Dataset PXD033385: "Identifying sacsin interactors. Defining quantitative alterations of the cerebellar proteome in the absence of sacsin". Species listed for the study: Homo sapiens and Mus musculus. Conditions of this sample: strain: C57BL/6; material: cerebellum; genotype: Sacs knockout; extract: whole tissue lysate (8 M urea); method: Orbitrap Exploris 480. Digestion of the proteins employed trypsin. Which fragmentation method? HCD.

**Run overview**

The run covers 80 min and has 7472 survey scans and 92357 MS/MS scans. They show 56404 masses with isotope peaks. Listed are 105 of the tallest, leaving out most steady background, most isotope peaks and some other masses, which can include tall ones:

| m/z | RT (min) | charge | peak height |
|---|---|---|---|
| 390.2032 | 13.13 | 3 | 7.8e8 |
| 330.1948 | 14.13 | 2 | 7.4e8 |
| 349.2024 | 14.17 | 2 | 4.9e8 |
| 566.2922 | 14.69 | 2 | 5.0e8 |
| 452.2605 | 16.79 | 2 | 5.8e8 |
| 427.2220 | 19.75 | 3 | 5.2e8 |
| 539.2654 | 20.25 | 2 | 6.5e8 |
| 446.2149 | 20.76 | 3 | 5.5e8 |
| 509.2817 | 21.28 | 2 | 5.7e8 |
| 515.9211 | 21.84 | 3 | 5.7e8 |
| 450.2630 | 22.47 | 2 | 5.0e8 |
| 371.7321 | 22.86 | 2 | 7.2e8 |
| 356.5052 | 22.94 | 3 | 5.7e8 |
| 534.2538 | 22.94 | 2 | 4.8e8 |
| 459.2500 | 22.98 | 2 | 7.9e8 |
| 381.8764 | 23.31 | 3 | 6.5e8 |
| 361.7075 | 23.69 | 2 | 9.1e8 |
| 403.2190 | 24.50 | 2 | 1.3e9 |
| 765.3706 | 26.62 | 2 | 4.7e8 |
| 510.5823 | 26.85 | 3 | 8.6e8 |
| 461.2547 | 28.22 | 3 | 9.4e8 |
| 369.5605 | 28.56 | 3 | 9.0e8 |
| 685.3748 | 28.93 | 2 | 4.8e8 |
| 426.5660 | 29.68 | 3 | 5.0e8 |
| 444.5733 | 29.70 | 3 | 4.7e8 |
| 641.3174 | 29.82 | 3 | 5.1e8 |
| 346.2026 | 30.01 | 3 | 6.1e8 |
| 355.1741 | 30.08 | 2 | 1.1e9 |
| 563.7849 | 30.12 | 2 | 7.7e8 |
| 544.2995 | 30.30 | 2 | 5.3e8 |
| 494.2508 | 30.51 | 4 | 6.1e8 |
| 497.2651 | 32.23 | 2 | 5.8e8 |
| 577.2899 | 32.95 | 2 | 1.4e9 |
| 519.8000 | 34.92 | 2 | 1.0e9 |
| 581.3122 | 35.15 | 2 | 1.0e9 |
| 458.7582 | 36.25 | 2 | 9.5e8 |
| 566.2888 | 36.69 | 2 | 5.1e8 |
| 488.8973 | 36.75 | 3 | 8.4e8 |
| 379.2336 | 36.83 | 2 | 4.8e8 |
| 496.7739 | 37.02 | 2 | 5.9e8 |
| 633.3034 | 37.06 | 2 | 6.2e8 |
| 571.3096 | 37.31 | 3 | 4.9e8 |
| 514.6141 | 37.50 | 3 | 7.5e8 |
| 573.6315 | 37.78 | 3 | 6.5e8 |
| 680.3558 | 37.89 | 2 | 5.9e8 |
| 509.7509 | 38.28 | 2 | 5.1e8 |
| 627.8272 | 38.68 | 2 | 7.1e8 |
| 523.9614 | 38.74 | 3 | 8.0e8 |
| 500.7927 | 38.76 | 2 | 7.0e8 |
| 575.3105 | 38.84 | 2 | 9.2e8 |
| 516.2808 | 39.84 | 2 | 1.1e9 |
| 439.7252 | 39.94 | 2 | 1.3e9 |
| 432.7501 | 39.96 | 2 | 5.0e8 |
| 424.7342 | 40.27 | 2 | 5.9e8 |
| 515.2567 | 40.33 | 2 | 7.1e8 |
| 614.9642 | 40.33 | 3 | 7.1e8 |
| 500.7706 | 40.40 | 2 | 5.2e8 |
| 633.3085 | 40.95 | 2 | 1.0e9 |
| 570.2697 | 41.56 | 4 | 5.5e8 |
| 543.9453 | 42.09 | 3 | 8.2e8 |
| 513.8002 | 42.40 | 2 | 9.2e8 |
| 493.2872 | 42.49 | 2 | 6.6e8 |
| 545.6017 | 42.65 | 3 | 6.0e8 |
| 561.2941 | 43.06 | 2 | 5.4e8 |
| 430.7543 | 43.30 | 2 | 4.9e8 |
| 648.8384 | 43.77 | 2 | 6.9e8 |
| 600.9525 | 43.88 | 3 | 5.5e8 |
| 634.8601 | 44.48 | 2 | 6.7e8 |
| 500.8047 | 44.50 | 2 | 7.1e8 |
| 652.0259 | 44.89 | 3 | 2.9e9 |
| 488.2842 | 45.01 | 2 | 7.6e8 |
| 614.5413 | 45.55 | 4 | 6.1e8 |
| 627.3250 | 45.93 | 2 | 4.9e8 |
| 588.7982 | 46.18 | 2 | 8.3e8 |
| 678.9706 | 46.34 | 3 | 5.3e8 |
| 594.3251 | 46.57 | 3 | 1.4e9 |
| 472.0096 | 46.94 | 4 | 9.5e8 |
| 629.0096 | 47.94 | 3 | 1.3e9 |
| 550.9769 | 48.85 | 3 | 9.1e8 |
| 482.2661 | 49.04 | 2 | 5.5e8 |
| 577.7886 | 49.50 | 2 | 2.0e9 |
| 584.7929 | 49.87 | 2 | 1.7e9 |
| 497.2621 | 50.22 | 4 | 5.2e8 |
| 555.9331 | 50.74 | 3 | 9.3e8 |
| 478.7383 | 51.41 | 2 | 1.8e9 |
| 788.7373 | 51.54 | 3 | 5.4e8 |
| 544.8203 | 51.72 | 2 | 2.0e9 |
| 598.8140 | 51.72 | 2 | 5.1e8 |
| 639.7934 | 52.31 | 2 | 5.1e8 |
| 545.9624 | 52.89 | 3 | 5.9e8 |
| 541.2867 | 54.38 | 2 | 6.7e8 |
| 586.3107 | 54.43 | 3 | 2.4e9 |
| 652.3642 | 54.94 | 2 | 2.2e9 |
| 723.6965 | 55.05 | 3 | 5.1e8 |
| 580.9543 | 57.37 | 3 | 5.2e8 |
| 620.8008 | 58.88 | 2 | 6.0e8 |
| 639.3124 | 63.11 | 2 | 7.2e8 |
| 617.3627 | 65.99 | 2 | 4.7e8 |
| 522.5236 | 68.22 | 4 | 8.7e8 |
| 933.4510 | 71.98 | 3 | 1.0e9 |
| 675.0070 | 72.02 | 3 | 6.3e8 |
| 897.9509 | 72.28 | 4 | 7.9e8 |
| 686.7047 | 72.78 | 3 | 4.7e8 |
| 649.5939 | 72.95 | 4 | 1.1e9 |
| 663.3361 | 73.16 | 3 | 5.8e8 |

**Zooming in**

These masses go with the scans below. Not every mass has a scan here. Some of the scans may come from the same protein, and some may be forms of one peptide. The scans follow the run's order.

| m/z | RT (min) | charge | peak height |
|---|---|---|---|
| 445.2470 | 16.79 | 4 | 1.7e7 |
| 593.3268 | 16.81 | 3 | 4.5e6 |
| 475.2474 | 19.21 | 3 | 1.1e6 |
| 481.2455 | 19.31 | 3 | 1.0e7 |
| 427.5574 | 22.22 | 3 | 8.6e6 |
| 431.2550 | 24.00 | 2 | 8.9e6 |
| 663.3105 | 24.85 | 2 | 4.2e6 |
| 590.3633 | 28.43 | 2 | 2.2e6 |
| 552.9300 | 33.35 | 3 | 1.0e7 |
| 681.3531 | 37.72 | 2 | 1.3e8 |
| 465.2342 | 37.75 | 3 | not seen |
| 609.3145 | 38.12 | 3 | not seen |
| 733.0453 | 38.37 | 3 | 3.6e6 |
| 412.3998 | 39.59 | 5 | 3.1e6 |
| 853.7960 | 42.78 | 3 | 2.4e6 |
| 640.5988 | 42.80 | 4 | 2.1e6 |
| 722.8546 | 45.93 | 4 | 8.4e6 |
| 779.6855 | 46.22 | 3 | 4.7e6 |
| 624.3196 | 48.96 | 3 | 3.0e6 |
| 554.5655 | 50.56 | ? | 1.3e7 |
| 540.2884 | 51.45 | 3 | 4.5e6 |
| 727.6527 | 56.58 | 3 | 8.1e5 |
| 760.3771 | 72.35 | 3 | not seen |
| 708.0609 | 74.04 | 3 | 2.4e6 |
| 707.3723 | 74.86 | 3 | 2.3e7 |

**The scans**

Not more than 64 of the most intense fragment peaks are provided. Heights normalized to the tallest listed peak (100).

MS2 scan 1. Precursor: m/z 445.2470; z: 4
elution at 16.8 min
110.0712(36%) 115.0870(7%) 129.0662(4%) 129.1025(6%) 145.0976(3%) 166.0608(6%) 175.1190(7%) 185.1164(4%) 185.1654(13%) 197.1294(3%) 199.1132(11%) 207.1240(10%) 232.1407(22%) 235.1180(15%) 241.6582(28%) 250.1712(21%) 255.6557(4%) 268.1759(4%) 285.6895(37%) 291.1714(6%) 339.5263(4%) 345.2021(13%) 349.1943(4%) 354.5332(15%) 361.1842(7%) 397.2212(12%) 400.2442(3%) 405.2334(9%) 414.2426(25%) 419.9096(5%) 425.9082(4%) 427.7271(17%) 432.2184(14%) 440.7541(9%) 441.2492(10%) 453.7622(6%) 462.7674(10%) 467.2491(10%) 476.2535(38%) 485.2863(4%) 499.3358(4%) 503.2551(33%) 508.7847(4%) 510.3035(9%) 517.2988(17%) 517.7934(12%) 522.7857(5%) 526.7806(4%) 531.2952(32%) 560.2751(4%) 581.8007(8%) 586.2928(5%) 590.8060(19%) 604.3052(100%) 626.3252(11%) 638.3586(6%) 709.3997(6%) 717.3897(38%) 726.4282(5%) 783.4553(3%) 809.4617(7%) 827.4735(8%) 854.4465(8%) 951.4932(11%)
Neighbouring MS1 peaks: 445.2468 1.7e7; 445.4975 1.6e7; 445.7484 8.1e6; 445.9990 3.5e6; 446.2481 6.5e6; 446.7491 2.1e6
Fragment matches: 604.3052 y6+, 476.2535 y9++, 717.3897 y7+, 110.0712 immonium H, 503.2551 y5+, 531.2952 b10++, 414.2426 b3+, 232.1407 y2+, 590.8060 y12++, 427.7271 y8++, 354.5332 b10+++, 235.1180 internal PH, 432.2184 y4+, 397.2212 b3-NH3+, 951.4932 y9+, 626.3252 y13++, 199.1132 b3-NH3++, 462.7674 b9++, 467.2491 y9-H2O++, 207.1240 internal PH-CO, 510.3035 b4-NH3+, 405.2334 b8-H2O++, 581.8007 y12-H2O++, 827.4735 b8+, 854.4465 y8+, 809.4617 b8-H2O+, 361.1842 y3+, 175.1190 y1+, 453.7622 b9-H2O++, 638.3586 b12++, 709.3997 b14++, 291.1714 b5-NH3++, 522.7857 b10-NH3++, 586.2928 y6-H2O+, 726.4282 b7+, 526.7806 y10++, 255.6557 b4-NH3++, 268.1759 b2-NH3+, 129.0662 internal AG, 425.9082 b12+++
Possible peptides:
1. KREIAGATPHITAAEGR, probability 0.99

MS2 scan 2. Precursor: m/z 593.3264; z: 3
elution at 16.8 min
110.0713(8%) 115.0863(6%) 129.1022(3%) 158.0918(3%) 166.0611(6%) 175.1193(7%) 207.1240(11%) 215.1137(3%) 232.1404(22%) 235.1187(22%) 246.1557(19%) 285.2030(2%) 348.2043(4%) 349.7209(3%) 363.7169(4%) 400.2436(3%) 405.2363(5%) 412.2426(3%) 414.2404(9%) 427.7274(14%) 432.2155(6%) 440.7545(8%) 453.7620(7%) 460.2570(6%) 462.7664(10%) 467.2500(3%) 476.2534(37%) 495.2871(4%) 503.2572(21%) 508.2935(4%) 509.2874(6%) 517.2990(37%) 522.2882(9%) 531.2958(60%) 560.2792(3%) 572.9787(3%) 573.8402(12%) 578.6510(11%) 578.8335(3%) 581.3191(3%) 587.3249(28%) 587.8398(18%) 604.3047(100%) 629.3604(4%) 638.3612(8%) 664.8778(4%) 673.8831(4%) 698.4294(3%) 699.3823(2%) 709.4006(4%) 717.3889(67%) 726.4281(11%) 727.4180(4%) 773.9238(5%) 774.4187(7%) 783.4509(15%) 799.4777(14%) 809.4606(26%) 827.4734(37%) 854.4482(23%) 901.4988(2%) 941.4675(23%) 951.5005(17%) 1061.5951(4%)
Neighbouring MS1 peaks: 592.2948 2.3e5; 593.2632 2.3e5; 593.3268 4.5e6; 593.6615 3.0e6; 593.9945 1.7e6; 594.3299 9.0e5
Same neutral mass as scan 1, at another charge and at about the same time. Shared peaks include that scan's y4+, y5+, y6+, y7+, y8+, y8++, y9+ and y9++.
Fragment matches: 604.3047 y6+, 717.3889 y7+, 531.2958 b10++, 827.4734 b8+, 476.2534 y9++, 587.3249 precursor-H2O+++, 809.4606 b8-H2O+, 854.4482 y8+, 232.1404 y2+, 235.1187 internal PH, 503.2572 y5+, 587.8398 b11++, 951.5005 y9+, 799.4777 a8+, 427.7274 y8++, 207.1240 internal PH-CO, 726.4281 b7+, 462.7664 b9++, 522.2882 b10-H2O++, 110.0713 immonium H, 638.3612 b12++, 453.7620 b9-H2O++, 774.4187 b15++ M+1, 175.1193 y1+, 432.2155 y4+, 773.9238 b15++, 405.2363 b8-H2O++, 709.4006 b14++, 673.8831 b13++, 363.7169 b7++, 348.2043 internal PHI, 629.3604 b12-H2O++, 664.8778 b13-H2O++, 698.4294 a7+, 578.8335 b11-H2O++, 215.1137 y2-NH3+, 467.2500 y9-H2O++, 158.0918 y1-NH3+, 699.3823 y7-H2O+, 285.2030 b2+
Possible peptides:
1. KREIAGATPHITAAEGR, probability 0.99

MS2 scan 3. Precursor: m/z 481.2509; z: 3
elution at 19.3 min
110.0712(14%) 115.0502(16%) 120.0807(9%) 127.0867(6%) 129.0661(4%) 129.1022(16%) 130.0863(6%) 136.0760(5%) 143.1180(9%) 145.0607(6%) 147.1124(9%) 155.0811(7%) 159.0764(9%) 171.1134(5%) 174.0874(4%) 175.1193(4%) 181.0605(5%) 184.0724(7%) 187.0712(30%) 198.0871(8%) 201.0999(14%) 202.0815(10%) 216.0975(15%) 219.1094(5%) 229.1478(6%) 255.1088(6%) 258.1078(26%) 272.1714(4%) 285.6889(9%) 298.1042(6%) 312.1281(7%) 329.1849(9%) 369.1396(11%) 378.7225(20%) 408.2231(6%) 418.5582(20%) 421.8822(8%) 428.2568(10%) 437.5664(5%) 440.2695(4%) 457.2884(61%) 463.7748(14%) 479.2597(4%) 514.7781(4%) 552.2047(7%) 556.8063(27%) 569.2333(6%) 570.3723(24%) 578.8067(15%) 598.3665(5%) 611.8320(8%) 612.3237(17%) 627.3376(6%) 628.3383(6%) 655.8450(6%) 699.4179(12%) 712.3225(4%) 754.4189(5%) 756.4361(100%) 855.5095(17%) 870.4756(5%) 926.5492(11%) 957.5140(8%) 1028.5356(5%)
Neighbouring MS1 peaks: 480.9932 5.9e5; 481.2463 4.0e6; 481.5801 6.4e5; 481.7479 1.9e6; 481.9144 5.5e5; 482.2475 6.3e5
Fragment matches: 756.4361 y7+, 457.2884 y4+, 187.0712 internal GE, 556.8063 y11++, 258.1078 internal GEA, 570.3723 y5+, 378.7225 y7++, 612.3237 y12-NH3++, 855.5095 y8+, 129.1022 y1-H2O+, 115.0502 b2+, 216.0975 internal SQ, 463.7748 y9++, 699.4179 y6+, 926.5492 y9+, 428.2568 y8++, 202.0815 b3+, 143.1180 internal AV-CO, 159.0764 internal GE-CO, 285.6889 y5++, 147.1124 y1+, 198.0871 internal SQ-H2O, 611.8320 y12-H2O++, 184.0724 b3-H2O+, 312.1281 b4-H2O+, 655.8450 y13-NH3++, 130.0863 y1-NH3+, 569.2333 b7-H2O+, 229.1478 y4++, 145.0607 internal GS, 171.1134 internal AV, 174.0874 a3+
Possible peptides:
1. GGSQGEAVGELPRGK, probability 0.99

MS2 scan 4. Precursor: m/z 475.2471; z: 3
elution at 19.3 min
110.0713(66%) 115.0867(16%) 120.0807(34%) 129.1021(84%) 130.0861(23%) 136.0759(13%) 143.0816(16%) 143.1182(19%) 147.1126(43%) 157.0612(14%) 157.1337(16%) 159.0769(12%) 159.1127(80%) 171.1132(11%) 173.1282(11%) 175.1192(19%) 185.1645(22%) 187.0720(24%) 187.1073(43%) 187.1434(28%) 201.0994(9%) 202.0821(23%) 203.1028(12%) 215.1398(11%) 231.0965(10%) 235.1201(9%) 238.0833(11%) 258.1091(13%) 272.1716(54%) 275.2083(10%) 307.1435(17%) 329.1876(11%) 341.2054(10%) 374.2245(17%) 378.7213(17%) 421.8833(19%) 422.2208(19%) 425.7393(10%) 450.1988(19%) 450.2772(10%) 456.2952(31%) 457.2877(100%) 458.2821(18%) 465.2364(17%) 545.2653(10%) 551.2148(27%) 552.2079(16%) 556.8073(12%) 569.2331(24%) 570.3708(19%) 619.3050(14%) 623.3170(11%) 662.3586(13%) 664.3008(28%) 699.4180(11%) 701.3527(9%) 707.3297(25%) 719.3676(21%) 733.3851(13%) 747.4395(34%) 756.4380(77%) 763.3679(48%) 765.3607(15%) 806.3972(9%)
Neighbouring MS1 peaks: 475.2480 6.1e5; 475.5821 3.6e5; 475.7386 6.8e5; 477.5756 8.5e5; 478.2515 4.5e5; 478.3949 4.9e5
Compared with scan 3, this peptide measures about 18.01 Da lighter. The peaks in common include scan 3's y1+, y4+, y5+, y6+, y7+, y7++ and y11++.
Fragment matches: 457.2877 y4+, 129.1021 y1-H2O+, 756.4380 y7+, 147.1126 y1+, 187.1073 y2-NH3+, 551.2148 b7-H2O+, 569.2331 b7+, 130.0861 y1-NH3+, 570.3708 y5+, 378.7213 y7++, 552.2079 b7-NH3+, 258.1091 internal GEA, 556.8073 y11++, 699.4180 y6+, 341.2054 y6-H2O++
Possible peptides:
1. GGS(-h2o)QGEAVGELPRGK, probability 0.70
2. GGSQGE(-h2o)AVGELPRGK, probability 0.10
The peaks do not settle the modification site.

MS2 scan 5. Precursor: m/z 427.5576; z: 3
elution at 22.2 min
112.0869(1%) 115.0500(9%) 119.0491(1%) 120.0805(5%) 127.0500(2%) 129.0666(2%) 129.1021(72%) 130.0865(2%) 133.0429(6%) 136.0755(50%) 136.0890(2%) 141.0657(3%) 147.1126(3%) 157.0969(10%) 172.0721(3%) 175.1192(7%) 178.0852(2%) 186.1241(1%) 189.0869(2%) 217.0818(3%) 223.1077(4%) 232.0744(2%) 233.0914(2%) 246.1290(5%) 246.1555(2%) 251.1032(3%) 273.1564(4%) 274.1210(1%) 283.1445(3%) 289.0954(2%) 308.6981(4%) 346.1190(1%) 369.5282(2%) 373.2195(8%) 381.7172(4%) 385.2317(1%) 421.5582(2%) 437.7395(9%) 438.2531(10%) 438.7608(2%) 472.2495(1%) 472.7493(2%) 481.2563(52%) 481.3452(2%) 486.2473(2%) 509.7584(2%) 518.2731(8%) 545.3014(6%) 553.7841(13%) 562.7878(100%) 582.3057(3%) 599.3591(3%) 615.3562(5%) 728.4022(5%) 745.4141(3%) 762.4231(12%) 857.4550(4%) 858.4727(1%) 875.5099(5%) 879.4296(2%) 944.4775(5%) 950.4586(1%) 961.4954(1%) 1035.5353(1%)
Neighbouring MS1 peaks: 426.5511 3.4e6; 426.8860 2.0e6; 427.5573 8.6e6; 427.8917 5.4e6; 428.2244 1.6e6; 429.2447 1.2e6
Fragment matches: 562.7878 y9++, 129.1021 a2+, 481.2563 y8++, 136.0755 immonium Y, 157.0969 b2+, 437.7395 y7++, 373.2195 y6++, 175.1192 y1+, 728.4022 y6-NH3+, 944.4775 y8-NH3+, 308.6981 y5++, 223.1077 internal YS-CO, 857.4550 y7-NH3+, 599.3591 y5-NH3+, 217.0818 internal SE, 251.1032 internal YS, 189.0869 internal SE-CO, 421.5582 precursor-H2O+++, 233.0914 internal YS-H2O, 246.1555 y2+, 472.7493 y8-H2O++ M+1, 112.0869 immonium R-NH3, 472.2495 y8-H2O++, 385.2317 y3-NH3+
Possible peptides:
1. GVYSEETLRAR, probability 0.99

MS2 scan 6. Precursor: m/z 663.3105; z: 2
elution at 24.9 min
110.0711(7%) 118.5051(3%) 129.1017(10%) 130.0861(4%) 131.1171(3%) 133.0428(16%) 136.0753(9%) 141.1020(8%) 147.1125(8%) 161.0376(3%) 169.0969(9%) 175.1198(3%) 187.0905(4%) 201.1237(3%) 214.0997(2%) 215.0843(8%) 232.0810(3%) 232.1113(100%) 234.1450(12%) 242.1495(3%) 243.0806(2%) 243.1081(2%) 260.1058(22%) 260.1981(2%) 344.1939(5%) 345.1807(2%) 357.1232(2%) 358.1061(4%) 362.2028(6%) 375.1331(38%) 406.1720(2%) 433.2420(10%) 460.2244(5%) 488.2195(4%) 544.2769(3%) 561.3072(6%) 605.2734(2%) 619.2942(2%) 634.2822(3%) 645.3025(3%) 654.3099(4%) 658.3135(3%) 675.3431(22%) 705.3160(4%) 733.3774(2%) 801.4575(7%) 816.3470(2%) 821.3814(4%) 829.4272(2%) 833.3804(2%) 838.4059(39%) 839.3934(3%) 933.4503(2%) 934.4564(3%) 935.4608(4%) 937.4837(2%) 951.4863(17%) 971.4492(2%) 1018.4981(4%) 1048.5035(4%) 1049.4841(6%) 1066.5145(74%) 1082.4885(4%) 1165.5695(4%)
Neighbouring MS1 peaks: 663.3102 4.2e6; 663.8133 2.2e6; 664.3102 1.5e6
Fragment matches: 232.1113 a2+, 1066.5145 y9+, 838.4059 y7+, 375.1331 b3+, 675.3431 y6+, 260.1058 b2+, 951.4863 y8+, 133.0428 a1+, 234.1450 y2+, 129.1017 y1-H2O+, 433.2420 y4+, 136.0753 immonium Y, 147.1125 y1+, 1049.4841 y9-NH3+, 362.2028 y3+, 460.2244 a4+, 344.1939 y3-H2O+, 654.3099 precursor-H2O++, 488.2195 b4+, 1048.5035 y9-H2O+, 821.3814 y7-NH3+, 130.0861 y1-NH3+, 544.2769 y5-NH3+, 658.3135 y6-NH3+, 934.4564 y8-NH3+, 345.1807 y3-NH3+, 357.1232 b3-H2O+, 406.1720 internal YNQ, 243.1081 internal NQ
Possible peptides:
1. C(cam)VDLYNQAQSK, probability 0.99

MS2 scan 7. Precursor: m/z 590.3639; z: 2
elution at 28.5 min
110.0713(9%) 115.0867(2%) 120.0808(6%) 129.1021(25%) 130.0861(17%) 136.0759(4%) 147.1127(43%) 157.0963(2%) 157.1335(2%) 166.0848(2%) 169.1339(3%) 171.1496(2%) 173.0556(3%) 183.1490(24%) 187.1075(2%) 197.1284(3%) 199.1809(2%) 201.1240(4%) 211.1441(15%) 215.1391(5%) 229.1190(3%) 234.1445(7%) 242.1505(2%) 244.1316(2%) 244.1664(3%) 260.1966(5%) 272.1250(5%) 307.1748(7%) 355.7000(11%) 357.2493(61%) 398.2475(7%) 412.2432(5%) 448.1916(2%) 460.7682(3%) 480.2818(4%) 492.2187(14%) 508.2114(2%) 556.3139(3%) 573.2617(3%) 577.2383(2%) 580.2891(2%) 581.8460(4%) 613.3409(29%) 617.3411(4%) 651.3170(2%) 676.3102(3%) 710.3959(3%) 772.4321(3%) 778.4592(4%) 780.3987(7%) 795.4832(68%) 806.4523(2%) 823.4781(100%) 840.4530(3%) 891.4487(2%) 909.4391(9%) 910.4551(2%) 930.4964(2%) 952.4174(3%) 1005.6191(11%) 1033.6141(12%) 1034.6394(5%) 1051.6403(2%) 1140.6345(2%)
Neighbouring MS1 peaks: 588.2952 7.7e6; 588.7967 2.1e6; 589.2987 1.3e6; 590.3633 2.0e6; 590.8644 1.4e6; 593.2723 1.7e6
Fragment matches: 823.4781 b9+, 795.4832 a9+, 357.2493 y3+, 147.1127 y1+, 613.3409 b7+, 129.1021 y1-H2O+, 183.1490 internal PI-CO, 130.0861 y1-NH3+, 211.1441 internal PI, 1033.6141 b11+, 355.7000 b8++, 1005.6191 a11+, 307.1748 b7++, 260.1966 y2+, 215.1391 internal TI, 412.2432 b9++, 581.8460 precursor-NH3++, 197.1284 internal TI-H2O, 460.7682 b10++, 710.3959 b8+, 556.3139 b6+, 242.1505 internal IGA, 806.4523 b9-NH3+
Possible peptides:
1. RGTIGAGPIPIK, probability 0.85

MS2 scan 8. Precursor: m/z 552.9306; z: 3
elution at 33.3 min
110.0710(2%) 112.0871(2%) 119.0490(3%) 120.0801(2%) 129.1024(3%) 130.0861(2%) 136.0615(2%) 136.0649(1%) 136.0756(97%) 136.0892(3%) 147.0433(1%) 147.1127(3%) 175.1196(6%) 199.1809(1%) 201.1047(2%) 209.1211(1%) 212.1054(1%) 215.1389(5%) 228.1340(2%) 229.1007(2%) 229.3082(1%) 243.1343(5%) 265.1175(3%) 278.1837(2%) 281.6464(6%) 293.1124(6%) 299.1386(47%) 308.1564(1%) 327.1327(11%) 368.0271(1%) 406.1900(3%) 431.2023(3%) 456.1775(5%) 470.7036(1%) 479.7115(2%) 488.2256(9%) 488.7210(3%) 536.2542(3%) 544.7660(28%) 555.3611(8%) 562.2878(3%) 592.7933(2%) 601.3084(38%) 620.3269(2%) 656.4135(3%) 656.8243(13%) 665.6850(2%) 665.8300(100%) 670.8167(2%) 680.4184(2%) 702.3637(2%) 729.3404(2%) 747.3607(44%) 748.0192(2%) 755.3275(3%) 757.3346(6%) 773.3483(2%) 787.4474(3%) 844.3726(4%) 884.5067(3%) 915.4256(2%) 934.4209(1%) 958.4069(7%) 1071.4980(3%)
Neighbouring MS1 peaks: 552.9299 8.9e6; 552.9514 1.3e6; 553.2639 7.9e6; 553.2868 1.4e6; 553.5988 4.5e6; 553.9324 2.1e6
Fragment matches: 665.8300 y11++, 136.0756 immonium Y, 299.1386 a2+, 747.3607 y12++, 601.3084 y10++, 544.7660 y9++, 656.8243 y11-H2O++, 327.1327 b2+, 488.2256 y8++, 958.4069 y8-NH3+, 293.1124 internal YE, 281.6464 y4++, 175.1196 y1+, 757.3346 y6-NH3+, 243.1343 internal EI, 456.1775 b3+, 215.1389 internal EI-CO, 844.3726 y7-NH3+, 562.2878 y4+, 406.1900 y3+, 536.2542 y9-NH3++, 265.1175 internal YE-CO, 1071.4980 y9-NH3+, 431.2023 y7++, 479.7115 y8-NH3++, 592.7933 y10-NH3++, 112.0871 immonium R-NH3, 228.1340 internal LN
Possible peptides:
1. YYEILNSPDRAC(cam)R, probability 0.99

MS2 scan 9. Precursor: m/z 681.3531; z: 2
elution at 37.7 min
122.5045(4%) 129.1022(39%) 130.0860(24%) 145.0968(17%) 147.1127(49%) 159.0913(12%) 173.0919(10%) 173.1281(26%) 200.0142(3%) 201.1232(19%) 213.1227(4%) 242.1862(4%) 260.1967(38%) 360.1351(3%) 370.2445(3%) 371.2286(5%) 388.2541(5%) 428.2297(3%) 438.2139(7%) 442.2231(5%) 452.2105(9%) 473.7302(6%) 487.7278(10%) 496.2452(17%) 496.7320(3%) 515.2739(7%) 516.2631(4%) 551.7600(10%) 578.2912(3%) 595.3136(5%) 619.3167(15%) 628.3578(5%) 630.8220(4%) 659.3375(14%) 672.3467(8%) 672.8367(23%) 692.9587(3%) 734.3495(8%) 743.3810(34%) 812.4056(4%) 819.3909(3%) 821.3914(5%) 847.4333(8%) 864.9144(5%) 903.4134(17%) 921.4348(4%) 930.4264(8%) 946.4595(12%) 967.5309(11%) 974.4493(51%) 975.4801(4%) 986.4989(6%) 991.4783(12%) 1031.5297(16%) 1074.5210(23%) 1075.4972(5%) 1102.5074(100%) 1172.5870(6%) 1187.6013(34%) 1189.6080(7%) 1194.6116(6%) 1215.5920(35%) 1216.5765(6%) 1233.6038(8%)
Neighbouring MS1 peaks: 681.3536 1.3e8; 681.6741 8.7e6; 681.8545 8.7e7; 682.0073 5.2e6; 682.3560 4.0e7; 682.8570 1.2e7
Fragment matches: 1102.5074 b9+, 974.4493 b8+, 147.1127 y1+, 129.1022 y1-H2O+, 260.1967 y2+, 1215.5920 b10+, 1187.6013 a10+, 743.3810 b6+, 130.0860 y1-NH3+, 672.8367 precursor-NH3++, 1074.5210 a9+, 145.0968 a2+, 903.4134 b7+, 619.3167 y5+, 946.4595 a8+, 159.0913 immonium W, 487.7278 b8++, 551.7600 b9++, 173.0919 b2+, 452.2105 b7++, 672.3467 precursor-H2O++, 847.4333 y7+, 734.3495 y6+, 515.2739 b4+, 1189.6080 y9+, 1172.5870 y9-NH3+, 986.4989 y8-NH3+, 628.3578 b5+, 371.2286 y3-NH3+, 388.2541 y3+, 595.3136 y9++, 242.1862 y2-H2O+, 630.8220 y10++, 370.2445 y3-H2O+, 360.1351 internal C(cam)AQ
Possible peptides:
1. TAWRLDC(cam)AQLK, probability 0.99

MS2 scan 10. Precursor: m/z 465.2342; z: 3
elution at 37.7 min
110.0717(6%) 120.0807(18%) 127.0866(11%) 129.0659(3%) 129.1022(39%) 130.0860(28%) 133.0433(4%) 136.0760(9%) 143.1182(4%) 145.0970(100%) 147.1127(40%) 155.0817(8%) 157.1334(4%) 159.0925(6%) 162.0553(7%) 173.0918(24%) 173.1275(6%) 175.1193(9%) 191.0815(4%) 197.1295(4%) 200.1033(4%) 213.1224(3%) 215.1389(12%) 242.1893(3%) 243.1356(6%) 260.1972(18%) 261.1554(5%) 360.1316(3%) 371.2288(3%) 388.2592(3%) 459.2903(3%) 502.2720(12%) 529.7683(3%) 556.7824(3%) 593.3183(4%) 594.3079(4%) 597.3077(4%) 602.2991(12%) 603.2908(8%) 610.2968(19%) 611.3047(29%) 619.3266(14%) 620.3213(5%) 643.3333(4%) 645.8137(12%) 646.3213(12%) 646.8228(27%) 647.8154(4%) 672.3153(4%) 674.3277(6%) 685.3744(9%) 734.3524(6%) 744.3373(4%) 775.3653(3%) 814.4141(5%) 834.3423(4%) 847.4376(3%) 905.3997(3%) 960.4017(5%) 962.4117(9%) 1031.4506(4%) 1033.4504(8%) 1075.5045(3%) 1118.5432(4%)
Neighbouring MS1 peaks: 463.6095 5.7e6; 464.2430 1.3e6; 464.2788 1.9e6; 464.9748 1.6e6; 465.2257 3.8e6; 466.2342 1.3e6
Relative to scan 9, the neutral mass is about 31.99 Da heavier. Recurring here: scan 9's b2+, y1+, y2+, y3+, y5+, y6+ and y7+. Moved by the same mass, divided by the ion's charge: scan 9's b6+ to 775.3653, y9++ to 611.3047, y10++ to 646.8228.
Fragment matches: 145.0970 a2+, 147.1127 y1+, 129.1022 y1-H2O+, 611.3047 y9++, 130.0860 y1-NH3+, 646.8228 y10++, 173.0918 b2+, 260.1972 y2+, 619.3266 y5+, 602.2991 y5-NH3+, 502.2720 y8++, 603.2908 internal W(diox)RLD, 155.0817 b2-H2O+, 734.3524 y6+, 159.0925 immonium W, 133.0433 immonium C(cam), 200.1033 internal AQ, 388.2592 y3+, 459.2903 y4+, 371.2288 y3-NH3+, 847.4376 y7+, 775.3653 b6+, 360.1316 internal C(cam)AQ
Possible peptides:
1. TAW(diox)RLDC(cam)AQLK, probability 0.90

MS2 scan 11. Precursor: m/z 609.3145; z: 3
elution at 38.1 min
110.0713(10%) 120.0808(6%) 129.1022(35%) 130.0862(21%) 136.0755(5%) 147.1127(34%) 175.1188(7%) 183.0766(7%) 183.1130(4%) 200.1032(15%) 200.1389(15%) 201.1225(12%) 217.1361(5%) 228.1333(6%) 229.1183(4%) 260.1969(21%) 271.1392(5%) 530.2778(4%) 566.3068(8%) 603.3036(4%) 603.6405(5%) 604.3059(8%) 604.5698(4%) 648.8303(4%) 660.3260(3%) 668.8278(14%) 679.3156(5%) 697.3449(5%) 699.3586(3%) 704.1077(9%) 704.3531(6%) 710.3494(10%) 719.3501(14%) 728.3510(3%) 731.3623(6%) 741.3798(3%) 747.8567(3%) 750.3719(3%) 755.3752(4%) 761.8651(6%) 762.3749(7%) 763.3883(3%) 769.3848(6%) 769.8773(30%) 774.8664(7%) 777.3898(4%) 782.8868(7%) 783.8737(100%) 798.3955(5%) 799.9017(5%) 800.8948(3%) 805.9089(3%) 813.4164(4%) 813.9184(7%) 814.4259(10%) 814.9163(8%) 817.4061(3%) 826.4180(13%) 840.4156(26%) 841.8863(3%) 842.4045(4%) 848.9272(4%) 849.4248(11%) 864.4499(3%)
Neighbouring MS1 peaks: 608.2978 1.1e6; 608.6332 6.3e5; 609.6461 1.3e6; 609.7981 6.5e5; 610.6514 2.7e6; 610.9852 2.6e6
Fragment matches: 783.8737 b12++, 129.1022 y1-H2O+, 147.1127 y1+, 840.4156 b13++, 260.1969 y2+, 130.0862 y1-NH3+, 719.3501 b11++, 668.8278 b10++, 201.1225 b3++, 710.3494 b11-H2O++, 604.3059 b9++, 782.8868 y12-NH3++, 774.8664 b12-H2O++, 704.3531 y11-H2O++, 603.6405 precursor-NH3+++, 217.1361 a2+, 136.0755 immonium Y, 648.8303 y10++, 603.3036 precursor-H2O+++, 229.1183 internal VE, 530.2778 b4+
Possible peptides:
1. MIREYRQMVETELK, probability 0.99

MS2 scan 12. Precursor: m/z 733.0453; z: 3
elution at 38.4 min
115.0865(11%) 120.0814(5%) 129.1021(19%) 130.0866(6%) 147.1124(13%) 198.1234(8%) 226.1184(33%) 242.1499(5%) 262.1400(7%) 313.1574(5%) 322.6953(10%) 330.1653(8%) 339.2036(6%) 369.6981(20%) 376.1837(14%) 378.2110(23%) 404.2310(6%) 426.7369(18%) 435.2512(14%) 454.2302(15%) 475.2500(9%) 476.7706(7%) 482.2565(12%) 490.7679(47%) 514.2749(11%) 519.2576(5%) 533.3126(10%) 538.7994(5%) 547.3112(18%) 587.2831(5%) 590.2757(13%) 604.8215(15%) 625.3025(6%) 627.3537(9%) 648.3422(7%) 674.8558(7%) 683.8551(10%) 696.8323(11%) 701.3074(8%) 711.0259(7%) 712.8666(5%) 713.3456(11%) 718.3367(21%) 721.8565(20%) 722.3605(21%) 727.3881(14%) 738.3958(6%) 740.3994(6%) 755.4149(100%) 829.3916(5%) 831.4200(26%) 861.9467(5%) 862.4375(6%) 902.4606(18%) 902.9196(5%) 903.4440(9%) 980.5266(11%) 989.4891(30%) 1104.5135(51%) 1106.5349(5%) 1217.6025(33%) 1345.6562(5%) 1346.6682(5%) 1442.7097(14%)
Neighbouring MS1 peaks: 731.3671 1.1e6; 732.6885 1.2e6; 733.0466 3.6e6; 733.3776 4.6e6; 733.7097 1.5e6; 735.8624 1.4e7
Fragment matches: 755.4149 b7+, 1104.5135 y10+, 490.7679 b9++, 1217.6025 y11+, 226.1184 internal QP, 989.4891 y9+, 831.4200 y7+, 378.2110 b7++, 718.3367 y6+, 722.3605 y13++ M+1, 721.8565 y13++, 369.6981 b7-NH3++, 129.1021 y1-H2O+, 902.4606 y8+, 547.3112 b10++, 426.7369 b8++, 604.8215 b11++, 454.2302 internal DIQP, 1442.7097 y13+, 376.1837 y3+, 147.1124 y1+, 590.2757 y5+, 482.2565 b9-NH3++, 514.2749 b5+, 980.5266 b9+, 713.3456 y13-NH3++, 683.8551 b13++, 475.2500 y4+, 627.3537 b6+, 198.1234 internal QP-CO, 701.3074 y6-NH3+, 648.3422 b12++, 674.8558 b13-H2O++, 262.1400 y2+, 738.3958 b7-NH3+, 339.2036 internal IQP, 740.3994 b14++, 130.0866 y1-NH3+, 538.7994 b10-NH3++, 861.9467 b16++, 242.1499 internal IQ, 1346.6682 y12+ M+1, 1345.6562 y12+
Possible peptides:
1. KGRGDIQPQLDSALQDVNDK, probability 0.99

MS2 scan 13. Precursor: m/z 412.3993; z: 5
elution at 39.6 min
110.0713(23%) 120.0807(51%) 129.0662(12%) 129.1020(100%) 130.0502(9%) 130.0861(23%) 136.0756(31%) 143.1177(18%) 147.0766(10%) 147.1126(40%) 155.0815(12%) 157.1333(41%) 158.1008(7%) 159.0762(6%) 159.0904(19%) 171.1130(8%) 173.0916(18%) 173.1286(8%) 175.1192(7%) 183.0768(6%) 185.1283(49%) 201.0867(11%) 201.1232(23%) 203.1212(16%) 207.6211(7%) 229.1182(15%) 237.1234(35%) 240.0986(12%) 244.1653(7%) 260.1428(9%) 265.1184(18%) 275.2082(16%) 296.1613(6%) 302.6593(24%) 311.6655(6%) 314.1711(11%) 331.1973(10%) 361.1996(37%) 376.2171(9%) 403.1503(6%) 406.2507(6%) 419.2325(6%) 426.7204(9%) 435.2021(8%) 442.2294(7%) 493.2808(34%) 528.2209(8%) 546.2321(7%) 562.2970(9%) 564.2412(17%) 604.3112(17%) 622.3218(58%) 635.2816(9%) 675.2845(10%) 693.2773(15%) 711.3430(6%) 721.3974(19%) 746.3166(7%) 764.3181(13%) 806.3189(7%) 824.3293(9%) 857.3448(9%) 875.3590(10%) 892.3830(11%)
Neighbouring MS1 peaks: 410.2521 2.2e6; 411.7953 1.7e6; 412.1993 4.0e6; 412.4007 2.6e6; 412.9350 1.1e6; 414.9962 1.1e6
Fragment matches: 129.1020 y1-H2O+, 622.3218 y5+, 185.1283 b2+, 157.1333 a2+, 147.1126 y1+, 361.1996 y6++, 493.2808 y4+, 136.0756 immonium Y, 302.6593 y5-H2O++, 130.0861 y1-NH3+, 721.3974 y6+, 564.2412 internal ERYD, 604.3112 y5-H2O+, 275.2082 y2+, 314.1711 b3+, 426.7204 y7++, 435.2021 internal RYD, 442.2294 b4+, 296.1613 b3-H2O+, 311.6655 y5++, 406.2507 y3+
Possible peptides:
1. LAEQAERYDEMVESMKK via the M+1 peak, probability 0.99

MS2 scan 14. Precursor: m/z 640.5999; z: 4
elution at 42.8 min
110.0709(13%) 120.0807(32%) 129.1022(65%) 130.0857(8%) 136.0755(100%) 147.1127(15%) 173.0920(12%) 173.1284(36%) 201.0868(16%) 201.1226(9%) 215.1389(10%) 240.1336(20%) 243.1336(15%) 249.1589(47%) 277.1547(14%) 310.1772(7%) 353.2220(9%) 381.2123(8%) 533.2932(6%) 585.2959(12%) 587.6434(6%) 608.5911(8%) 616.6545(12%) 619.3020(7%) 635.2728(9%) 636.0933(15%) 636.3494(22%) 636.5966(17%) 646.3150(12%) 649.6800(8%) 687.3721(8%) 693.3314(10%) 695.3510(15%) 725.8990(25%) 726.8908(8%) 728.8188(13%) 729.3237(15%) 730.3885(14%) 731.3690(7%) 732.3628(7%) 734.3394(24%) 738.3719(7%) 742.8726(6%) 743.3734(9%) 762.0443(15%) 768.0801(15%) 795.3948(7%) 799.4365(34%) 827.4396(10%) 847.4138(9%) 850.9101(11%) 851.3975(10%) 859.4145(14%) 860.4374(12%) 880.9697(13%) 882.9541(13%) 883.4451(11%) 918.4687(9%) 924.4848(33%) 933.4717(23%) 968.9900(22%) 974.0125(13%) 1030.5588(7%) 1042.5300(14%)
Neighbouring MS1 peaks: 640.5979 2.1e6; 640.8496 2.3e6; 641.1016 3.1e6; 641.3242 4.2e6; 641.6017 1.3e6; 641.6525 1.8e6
Fragment matches: 136.0755 immonium Y, 129.1022 y1-H2O+, 799.4365 y14++, 924.4848 y16++, 120.0807 immonium F, 725.8990 b12++, 636.3494 precursor-NH3++++, 240.1336 b2-H2O+, 636.5966 precursor-NH3++++ M+1, 147.1127 y1+, 243.1336 internal LE, 768.0801 y20+++, 636.0933 precursor-H2O++++, 730.3885 y19+++, 880.9697 y15++, 110.0709 immonium H, 974.0125 y17++, 616.6545 y16+++, 215.1389 internal LE-CO, 353.2220 b3-H2O+, 130.0857 y1-NH3+, 649.6800 y17+++, 687.3721 y18+++, 1030.5588 y18++, 587.6434 y15+++, 533.2932 y14+++
Possible peptides:
1. EKLELVSYFGKRPPGVLHC(cam)TTK, probability 0.90

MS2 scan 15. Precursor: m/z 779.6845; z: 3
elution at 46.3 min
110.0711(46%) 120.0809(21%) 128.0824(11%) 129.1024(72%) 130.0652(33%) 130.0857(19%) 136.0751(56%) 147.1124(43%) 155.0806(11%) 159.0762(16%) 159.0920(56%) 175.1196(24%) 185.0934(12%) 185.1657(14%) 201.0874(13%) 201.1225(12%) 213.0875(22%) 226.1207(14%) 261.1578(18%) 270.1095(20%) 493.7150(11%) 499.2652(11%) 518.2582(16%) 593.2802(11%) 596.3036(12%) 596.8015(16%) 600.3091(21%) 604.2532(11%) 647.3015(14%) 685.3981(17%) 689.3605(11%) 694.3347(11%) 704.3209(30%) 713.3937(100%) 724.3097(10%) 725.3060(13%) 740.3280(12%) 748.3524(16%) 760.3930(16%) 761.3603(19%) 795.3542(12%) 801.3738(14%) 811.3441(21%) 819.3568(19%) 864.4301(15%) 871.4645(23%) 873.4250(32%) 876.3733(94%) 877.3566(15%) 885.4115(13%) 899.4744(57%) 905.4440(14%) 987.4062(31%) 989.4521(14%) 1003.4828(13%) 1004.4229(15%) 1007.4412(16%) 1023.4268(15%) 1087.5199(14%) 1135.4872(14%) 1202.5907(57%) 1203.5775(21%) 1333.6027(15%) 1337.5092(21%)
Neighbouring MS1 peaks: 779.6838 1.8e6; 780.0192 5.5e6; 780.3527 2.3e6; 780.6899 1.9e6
Fragment matches: 713.3937 b6+, 876.3733 y8+, 129.1024 y1-H2O+, 1202.5907 b10+, 899.4744 b7+, 159.0920 immonium W, 147.1124 y1+, 987.4062 y9-NH3+, 704.3209 y6+, 1337.5092 y12+, 600.3091 b5+, 130.0857 y1-NH3+, 819.3568 y7+, 261.1578 y2+, 685.3981 a6+, 518.2582 y4+, 1004.4229 y9+, 1333.6027 b11+, 647.3015 y5+, 1135.4872 y10+, 493.7150 y9-H2O++, 593.2802 b10-NH3++, 499.2652 b4+
Possible peptides:
1. RDNLTLWTSDMQGDGEEQNK, probability 0.99

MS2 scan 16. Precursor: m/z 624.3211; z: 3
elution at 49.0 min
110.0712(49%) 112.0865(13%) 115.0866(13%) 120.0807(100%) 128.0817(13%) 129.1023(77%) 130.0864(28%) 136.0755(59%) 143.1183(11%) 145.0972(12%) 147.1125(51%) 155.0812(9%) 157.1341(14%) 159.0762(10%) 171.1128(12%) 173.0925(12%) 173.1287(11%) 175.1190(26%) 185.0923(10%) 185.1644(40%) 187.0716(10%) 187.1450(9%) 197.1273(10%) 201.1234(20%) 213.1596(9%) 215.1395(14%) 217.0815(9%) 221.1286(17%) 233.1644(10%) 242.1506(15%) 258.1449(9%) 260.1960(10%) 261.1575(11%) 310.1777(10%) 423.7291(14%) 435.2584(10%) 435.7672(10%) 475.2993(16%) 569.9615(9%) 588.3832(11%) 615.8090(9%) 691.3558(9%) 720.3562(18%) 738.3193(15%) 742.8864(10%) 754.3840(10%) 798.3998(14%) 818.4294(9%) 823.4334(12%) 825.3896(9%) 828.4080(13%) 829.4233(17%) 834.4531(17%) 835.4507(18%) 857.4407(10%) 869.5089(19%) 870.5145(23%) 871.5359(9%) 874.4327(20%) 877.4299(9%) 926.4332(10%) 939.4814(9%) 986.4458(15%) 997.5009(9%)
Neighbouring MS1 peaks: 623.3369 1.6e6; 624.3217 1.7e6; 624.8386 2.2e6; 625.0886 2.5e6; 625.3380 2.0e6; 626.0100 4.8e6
Fragment matches: 120.0807 immonium F, 129.1023 y1-H2O+, 136.0755 immonium Y, 147.1125 y1+, 130.0864 y1-NH3+, 874.4327 b8+, 835.4507 y7+ M+1, 834.4531 y7+, 475.2993 y4+, 112.0865 immonium R-NH3, 588.3832 y5+, 159.0762 b2+, 997.5009 y8+
Possible peptides:
1. ASISRDPFYDMLATRK, probability 0.90

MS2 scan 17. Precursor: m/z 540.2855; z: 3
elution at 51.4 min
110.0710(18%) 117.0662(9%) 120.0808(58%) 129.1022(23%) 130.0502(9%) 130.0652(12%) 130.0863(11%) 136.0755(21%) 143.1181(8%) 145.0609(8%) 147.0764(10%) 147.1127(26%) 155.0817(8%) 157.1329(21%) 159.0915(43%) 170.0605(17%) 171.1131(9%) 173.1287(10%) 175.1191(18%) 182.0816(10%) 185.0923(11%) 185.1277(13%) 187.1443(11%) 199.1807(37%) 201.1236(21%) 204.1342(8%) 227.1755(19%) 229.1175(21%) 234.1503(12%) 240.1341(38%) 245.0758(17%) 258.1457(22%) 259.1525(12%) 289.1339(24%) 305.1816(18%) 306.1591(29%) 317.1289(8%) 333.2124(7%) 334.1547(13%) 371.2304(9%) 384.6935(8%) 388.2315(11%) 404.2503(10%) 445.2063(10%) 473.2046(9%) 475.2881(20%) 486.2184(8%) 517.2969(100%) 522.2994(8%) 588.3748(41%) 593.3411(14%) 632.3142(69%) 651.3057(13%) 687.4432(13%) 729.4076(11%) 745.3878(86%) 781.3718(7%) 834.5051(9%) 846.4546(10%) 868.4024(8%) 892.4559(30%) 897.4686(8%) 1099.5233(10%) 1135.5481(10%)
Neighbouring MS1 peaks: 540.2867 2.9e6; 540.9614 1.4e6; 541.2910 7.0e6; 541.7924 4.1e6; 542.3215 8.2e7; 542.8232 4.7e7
Fragment matches: 517.2969 y5+, 240.1341 b3-H2O+, 147.1127 y1+, 129.1022 y1-H2O+, 258.1457 b3+, 259.1525 y5++, 130.0863 y1-NH3+, 1135.5481 y11+, 846.4546 y8+, 371.2304 b4+, 117.0662 a2+, 145.0609 b2+, 333.2124 y3+
Possible peptides:
1. GSLLIDSSTIDPSVSK, probability 0.90

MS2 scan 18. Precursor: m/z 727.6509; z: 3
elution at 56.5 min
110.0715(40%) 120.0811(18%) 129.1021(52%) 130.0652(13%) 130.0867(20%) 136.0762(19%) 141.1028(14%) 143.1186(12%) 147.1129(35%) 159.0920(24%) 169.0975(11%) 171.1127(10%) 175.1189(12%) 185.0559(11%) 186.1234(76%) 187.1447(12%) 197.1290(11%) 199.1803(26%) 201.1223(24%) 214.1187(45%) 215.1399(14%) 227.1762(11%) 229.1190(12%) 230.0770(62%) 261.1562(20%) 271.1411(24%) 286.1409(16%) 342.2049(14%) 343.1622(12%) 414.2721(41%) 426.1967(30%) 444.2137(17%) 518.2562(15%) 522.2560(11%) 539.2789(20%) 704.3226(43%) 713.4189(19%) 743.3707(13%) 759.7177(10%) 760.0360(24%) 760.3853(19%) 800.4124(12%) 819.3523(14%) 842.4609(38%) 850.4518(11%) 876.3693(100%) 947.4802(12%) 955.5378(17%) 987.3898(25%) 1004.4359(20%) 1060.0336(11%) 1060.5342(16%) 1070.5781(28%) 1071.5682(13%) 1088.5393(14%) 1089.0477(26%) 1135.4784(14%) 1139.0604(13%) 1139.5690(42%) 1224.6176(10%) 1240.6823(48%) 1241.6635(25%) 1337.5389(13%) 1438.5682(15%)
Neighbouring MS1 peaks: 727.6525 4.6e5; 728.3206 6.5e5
Against scan 15, this peptide measures about 156.10 Da lighter. The peaks in common include scan 15's y1+, y2+, y4+, y6+, y7+, y8+, y9+ and y10+. Moved by the same mass: that scan's b4+ to 343.1622 (b3+ here), b5+ to 444.2137 (b4+ here), b7+ to 743.3707 (b6+ here).
Fragment matches: 876.3693 y8+, 230.0770 b2+, 129.1021 y1-H2O+, 704.3226 y6+, 147.1129 y1+, 426.1967 b4-H2O+, 987.3898 y9-NH3+, 159.0920 immonium W, 539.2789 b5-H2O+, 261.1562 y2+, 130.0867 y1-NH3+, 1004.4359 y9+, 444.2137 b4+, 518.2562 y4+, 1438.5682 y13+, 819.3523 y7+, 1135.4784 y10+, 1337.5389 y12+, 743.3707 b6+, 343.1622 b3+
Possible peptides:
1. DNLTLWTSDMQGDGEEQNK, probability 0.99
Probable co-eluting peptide: NVGLDIEAEVPAVK/2 at m/z 727.40, with 214.1187 b2+, 271.1411 b3+, 414.2721 y4+, 713.4189 y7+, 842.4609 y8+, 1070.5781 y10+, 1240.6823 y12+

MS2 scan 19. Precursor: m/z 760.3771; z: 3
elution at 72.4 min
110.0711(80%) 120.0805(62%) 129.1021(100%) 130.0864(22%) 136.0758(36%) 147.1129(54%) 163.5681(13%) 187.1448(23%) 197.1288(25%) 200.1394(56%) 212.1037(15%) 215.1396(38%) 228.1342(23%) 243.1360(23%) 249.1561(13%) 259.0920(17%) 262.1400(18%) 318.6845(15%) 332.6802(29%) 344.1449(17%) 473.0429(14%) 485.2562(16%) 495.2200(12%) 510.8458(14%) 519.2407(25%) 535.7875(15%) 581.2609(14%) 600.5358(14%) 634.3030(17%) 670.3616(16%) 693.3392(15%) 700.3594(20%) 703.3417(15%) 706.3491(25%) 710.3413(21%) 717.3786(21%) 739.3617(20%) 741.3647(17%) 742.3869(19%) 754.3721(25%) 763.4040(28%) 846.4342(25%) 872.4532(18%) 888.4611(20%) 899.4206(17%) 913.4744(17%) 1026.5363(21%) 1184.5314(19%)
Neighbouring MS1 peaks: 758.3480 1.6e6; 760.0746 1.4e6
Fragment matches: nothing assigned
Possible peptides: unassigned

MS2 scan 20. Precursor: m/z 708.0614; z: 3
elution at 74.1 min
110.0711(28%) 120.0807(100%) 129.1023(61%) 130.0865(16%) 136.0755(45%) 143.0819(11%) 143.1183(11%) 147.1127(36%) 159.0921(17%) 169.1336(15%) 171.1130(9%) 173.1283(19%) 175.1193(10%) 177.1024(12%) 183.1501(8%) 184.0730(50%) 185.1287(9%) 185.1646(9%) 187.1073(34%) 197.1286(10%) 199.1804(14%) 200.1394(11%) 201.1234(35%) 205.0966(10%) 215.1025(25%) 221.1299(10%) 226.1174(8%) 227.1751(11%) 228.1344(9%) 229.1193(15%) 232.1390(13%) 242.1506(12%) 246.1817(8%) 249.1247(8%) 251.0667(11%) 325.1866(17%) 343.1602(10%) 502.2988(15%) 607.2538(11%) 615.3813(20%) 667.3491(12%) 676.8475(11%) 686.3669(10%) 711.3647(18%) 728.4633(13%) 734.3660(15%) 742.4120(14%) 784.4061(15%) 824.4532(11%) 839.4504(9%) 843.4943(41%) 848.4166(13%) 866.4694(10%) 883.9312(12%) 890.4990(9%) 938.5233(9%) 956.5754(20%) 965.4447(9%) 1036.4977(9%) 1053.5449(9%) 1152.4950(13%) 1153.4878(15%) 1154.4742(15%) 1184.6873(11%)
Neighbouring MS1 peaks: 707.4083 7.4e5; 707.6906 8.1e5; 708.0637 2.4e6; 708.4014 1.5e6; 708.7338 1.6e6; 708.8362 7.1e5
Fragment matches: 129.1023 y1-H2O+, 843.4943 y7+, 147.1127 y1+, 187.1073 a2+, 215.1025 b2+, 615.3813 y5+, 956.5754 y8+, 325.1866 internal VQP, 130.0865 y1-NH3+, 502.2988 y4+, 728.4633 y6+, 667.3491 b6+, 1184.6873 y10+, 343.1602 b3+, 1036.4977 b10-NH3+, 246.1817 y2+
Possible peptides:
1. DVQPVQTGLDLLDILQQVK, probability 0.99

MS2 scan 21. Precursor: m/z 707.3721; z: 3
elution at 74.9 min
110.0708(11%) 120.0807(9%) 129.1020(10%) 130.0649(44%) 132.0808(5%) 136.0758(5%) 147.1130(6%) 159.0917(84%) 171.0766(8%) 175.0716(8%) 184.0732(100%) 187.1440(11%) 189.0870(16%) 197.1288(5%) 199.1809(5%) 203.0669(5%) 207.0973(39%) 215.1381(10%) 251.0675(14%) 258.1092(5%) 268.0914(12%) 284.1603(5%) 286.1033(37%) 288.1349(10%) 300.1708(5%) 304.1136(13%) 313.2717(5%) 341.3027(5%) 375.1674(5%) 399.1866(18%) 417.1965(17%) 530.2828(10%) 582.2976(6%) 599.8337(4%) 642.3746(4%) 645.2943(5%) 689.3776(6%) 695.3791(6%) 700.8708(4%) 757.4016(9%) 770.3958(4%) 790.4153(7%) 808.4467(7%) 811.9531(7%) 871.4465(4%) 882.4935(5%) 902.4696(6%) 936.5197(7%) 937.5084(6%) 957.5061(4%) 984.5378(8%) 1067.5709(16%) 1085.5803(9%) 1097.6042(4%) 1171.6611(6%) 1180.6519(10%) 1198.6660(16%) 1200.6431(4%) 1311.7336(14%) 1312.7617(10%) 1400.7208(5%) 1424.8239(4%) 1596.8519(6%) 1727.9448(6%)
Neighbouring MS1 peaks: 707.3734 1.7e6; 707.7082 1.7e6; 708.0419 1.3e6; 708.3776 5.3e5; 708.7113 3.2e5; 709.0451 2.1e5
Fragment matches: 159.0917 immonium W, 207.0973 y2+, 286.1033 b3-H2O+, 399.1866 b4-H2O+, 417.1965 b4+, 189.0870 y2-H2O+, 304.1136 b3+, 530.2828 b5+, 757.4016 b13++, 175.0716 a2+, 1727.9448 b15+, 1171.6611 b10+, 902.4696 b8+, 1596.8519 b14-H2O+, 1400.7208 b12+, 375.1674 y3-H2O+, 203.0669 b2+, 700.8708 b12++, 957.5061 b16++, 1200.6431 y10-H2O+
Possible peptides:
1. DSTLIMQLLRDNLTLWTS, probability 0.99

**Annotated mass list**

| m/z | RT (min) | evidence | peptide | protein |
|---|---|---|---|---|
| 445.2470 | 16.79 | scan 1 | KREIAGATPHITAAEGR | Immt |
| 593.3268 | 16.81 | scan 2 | KREIAGATPHITAAEGR | Immt |
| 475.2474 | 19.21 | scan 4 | GGS(-h2o)QGEAVGELPRGK (uncertain) | Cnp, if the peptide is right |
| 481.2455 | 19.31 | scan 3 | GGSQGEAVGELPRGK | Cnp |
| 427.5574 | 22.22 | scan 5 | GVYSEETLRAR | Immt |
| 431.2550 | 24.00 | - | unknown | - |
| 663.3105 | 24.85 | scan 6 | C(cam)VDLYNQAQSK | Gas7 |
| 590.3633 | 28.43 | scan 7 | RGTIGAGPIPIK | Mtss1 |
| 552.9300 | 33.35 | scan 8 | YYEILNSPDRAC(cam)R | Ywhae |
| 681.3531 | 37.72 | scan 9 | TAWRLDC(cam)AQLK | Cnp |
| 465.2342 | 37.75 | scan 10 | TAW(diox)RLDC(cam)AQLK | Cnp |
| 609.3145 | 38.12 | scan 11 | MIREYRQMVETELK | Ywhae |
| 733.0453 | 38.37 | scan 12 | KGRGDIQPQLDSALQDVNDK | a variant or close relative of Mtss1 |
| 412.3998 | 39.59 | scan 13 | LAEQAERYDEMVESMKK via the M+1 peak | Ywhae |
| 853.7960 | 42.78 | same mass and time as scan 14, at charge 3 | EKLELVSYFGKRPPGVLHC(cam)TTK | Cnp |
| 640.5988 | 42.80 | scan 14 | EKLELVSYFGKRPPGVLHC(cam)TTK | Cnp |
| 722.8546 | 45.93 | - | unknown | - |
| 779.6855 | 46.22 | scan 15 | RDNLTLWTSDMQGDGEEQNK | Ywhae |
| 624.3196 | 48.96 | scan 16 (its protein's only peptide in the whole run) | ASISRDPFYDMLATRK | Cyth3 (rests on one peptide) |
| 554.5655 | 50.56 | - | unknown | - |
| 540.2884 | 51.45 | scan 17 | GSLLIDSSTIDPSVSK | Hibadh |
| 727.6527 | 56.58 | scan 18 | DNLTLWTSDMQGDGEEQNK | Ywhae |
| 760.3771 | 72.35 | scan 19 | unknown | - |
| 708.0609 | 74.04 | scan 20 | DVQPVQTGLDLLDILQQVK | Cnp |
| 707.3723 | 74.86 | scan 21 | DSTLIMQLLRDNLTLWTS | Ywhae (or a close relative) |

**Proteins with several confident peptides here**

- Scans 1, 2 and 5: 2 peptides of MICOS complex subunit Mic60 (Immt, Q8CAQ8). These scans cover residues 313-329 and 623-633 of its 757 residues.
- Scans 3, 9, 10, 14 and 20: 4 peptides of 2',3'-cyclic-nucleotide 3'-phosphodiesterase (Cnp, P16330). These scans cover residues 151-161, 233-254 and 337-370 of its 420 residues. Scan 4 may belong here too.
- Scans 7 and 12: 2 peptides of Protein MTSS 1 (Mtss1, Q8R1S4) or of its close relatives.
- Scans 8, 11, 13, 15, 18 and 21: 6 peptides of 14-3-3 protein epsilon (Ywhae, P62259). These scans cover residues 13-29, 81-94, 181-193 and 216-244 of its 255 residues. 1 of the peptides could also come from a close relative.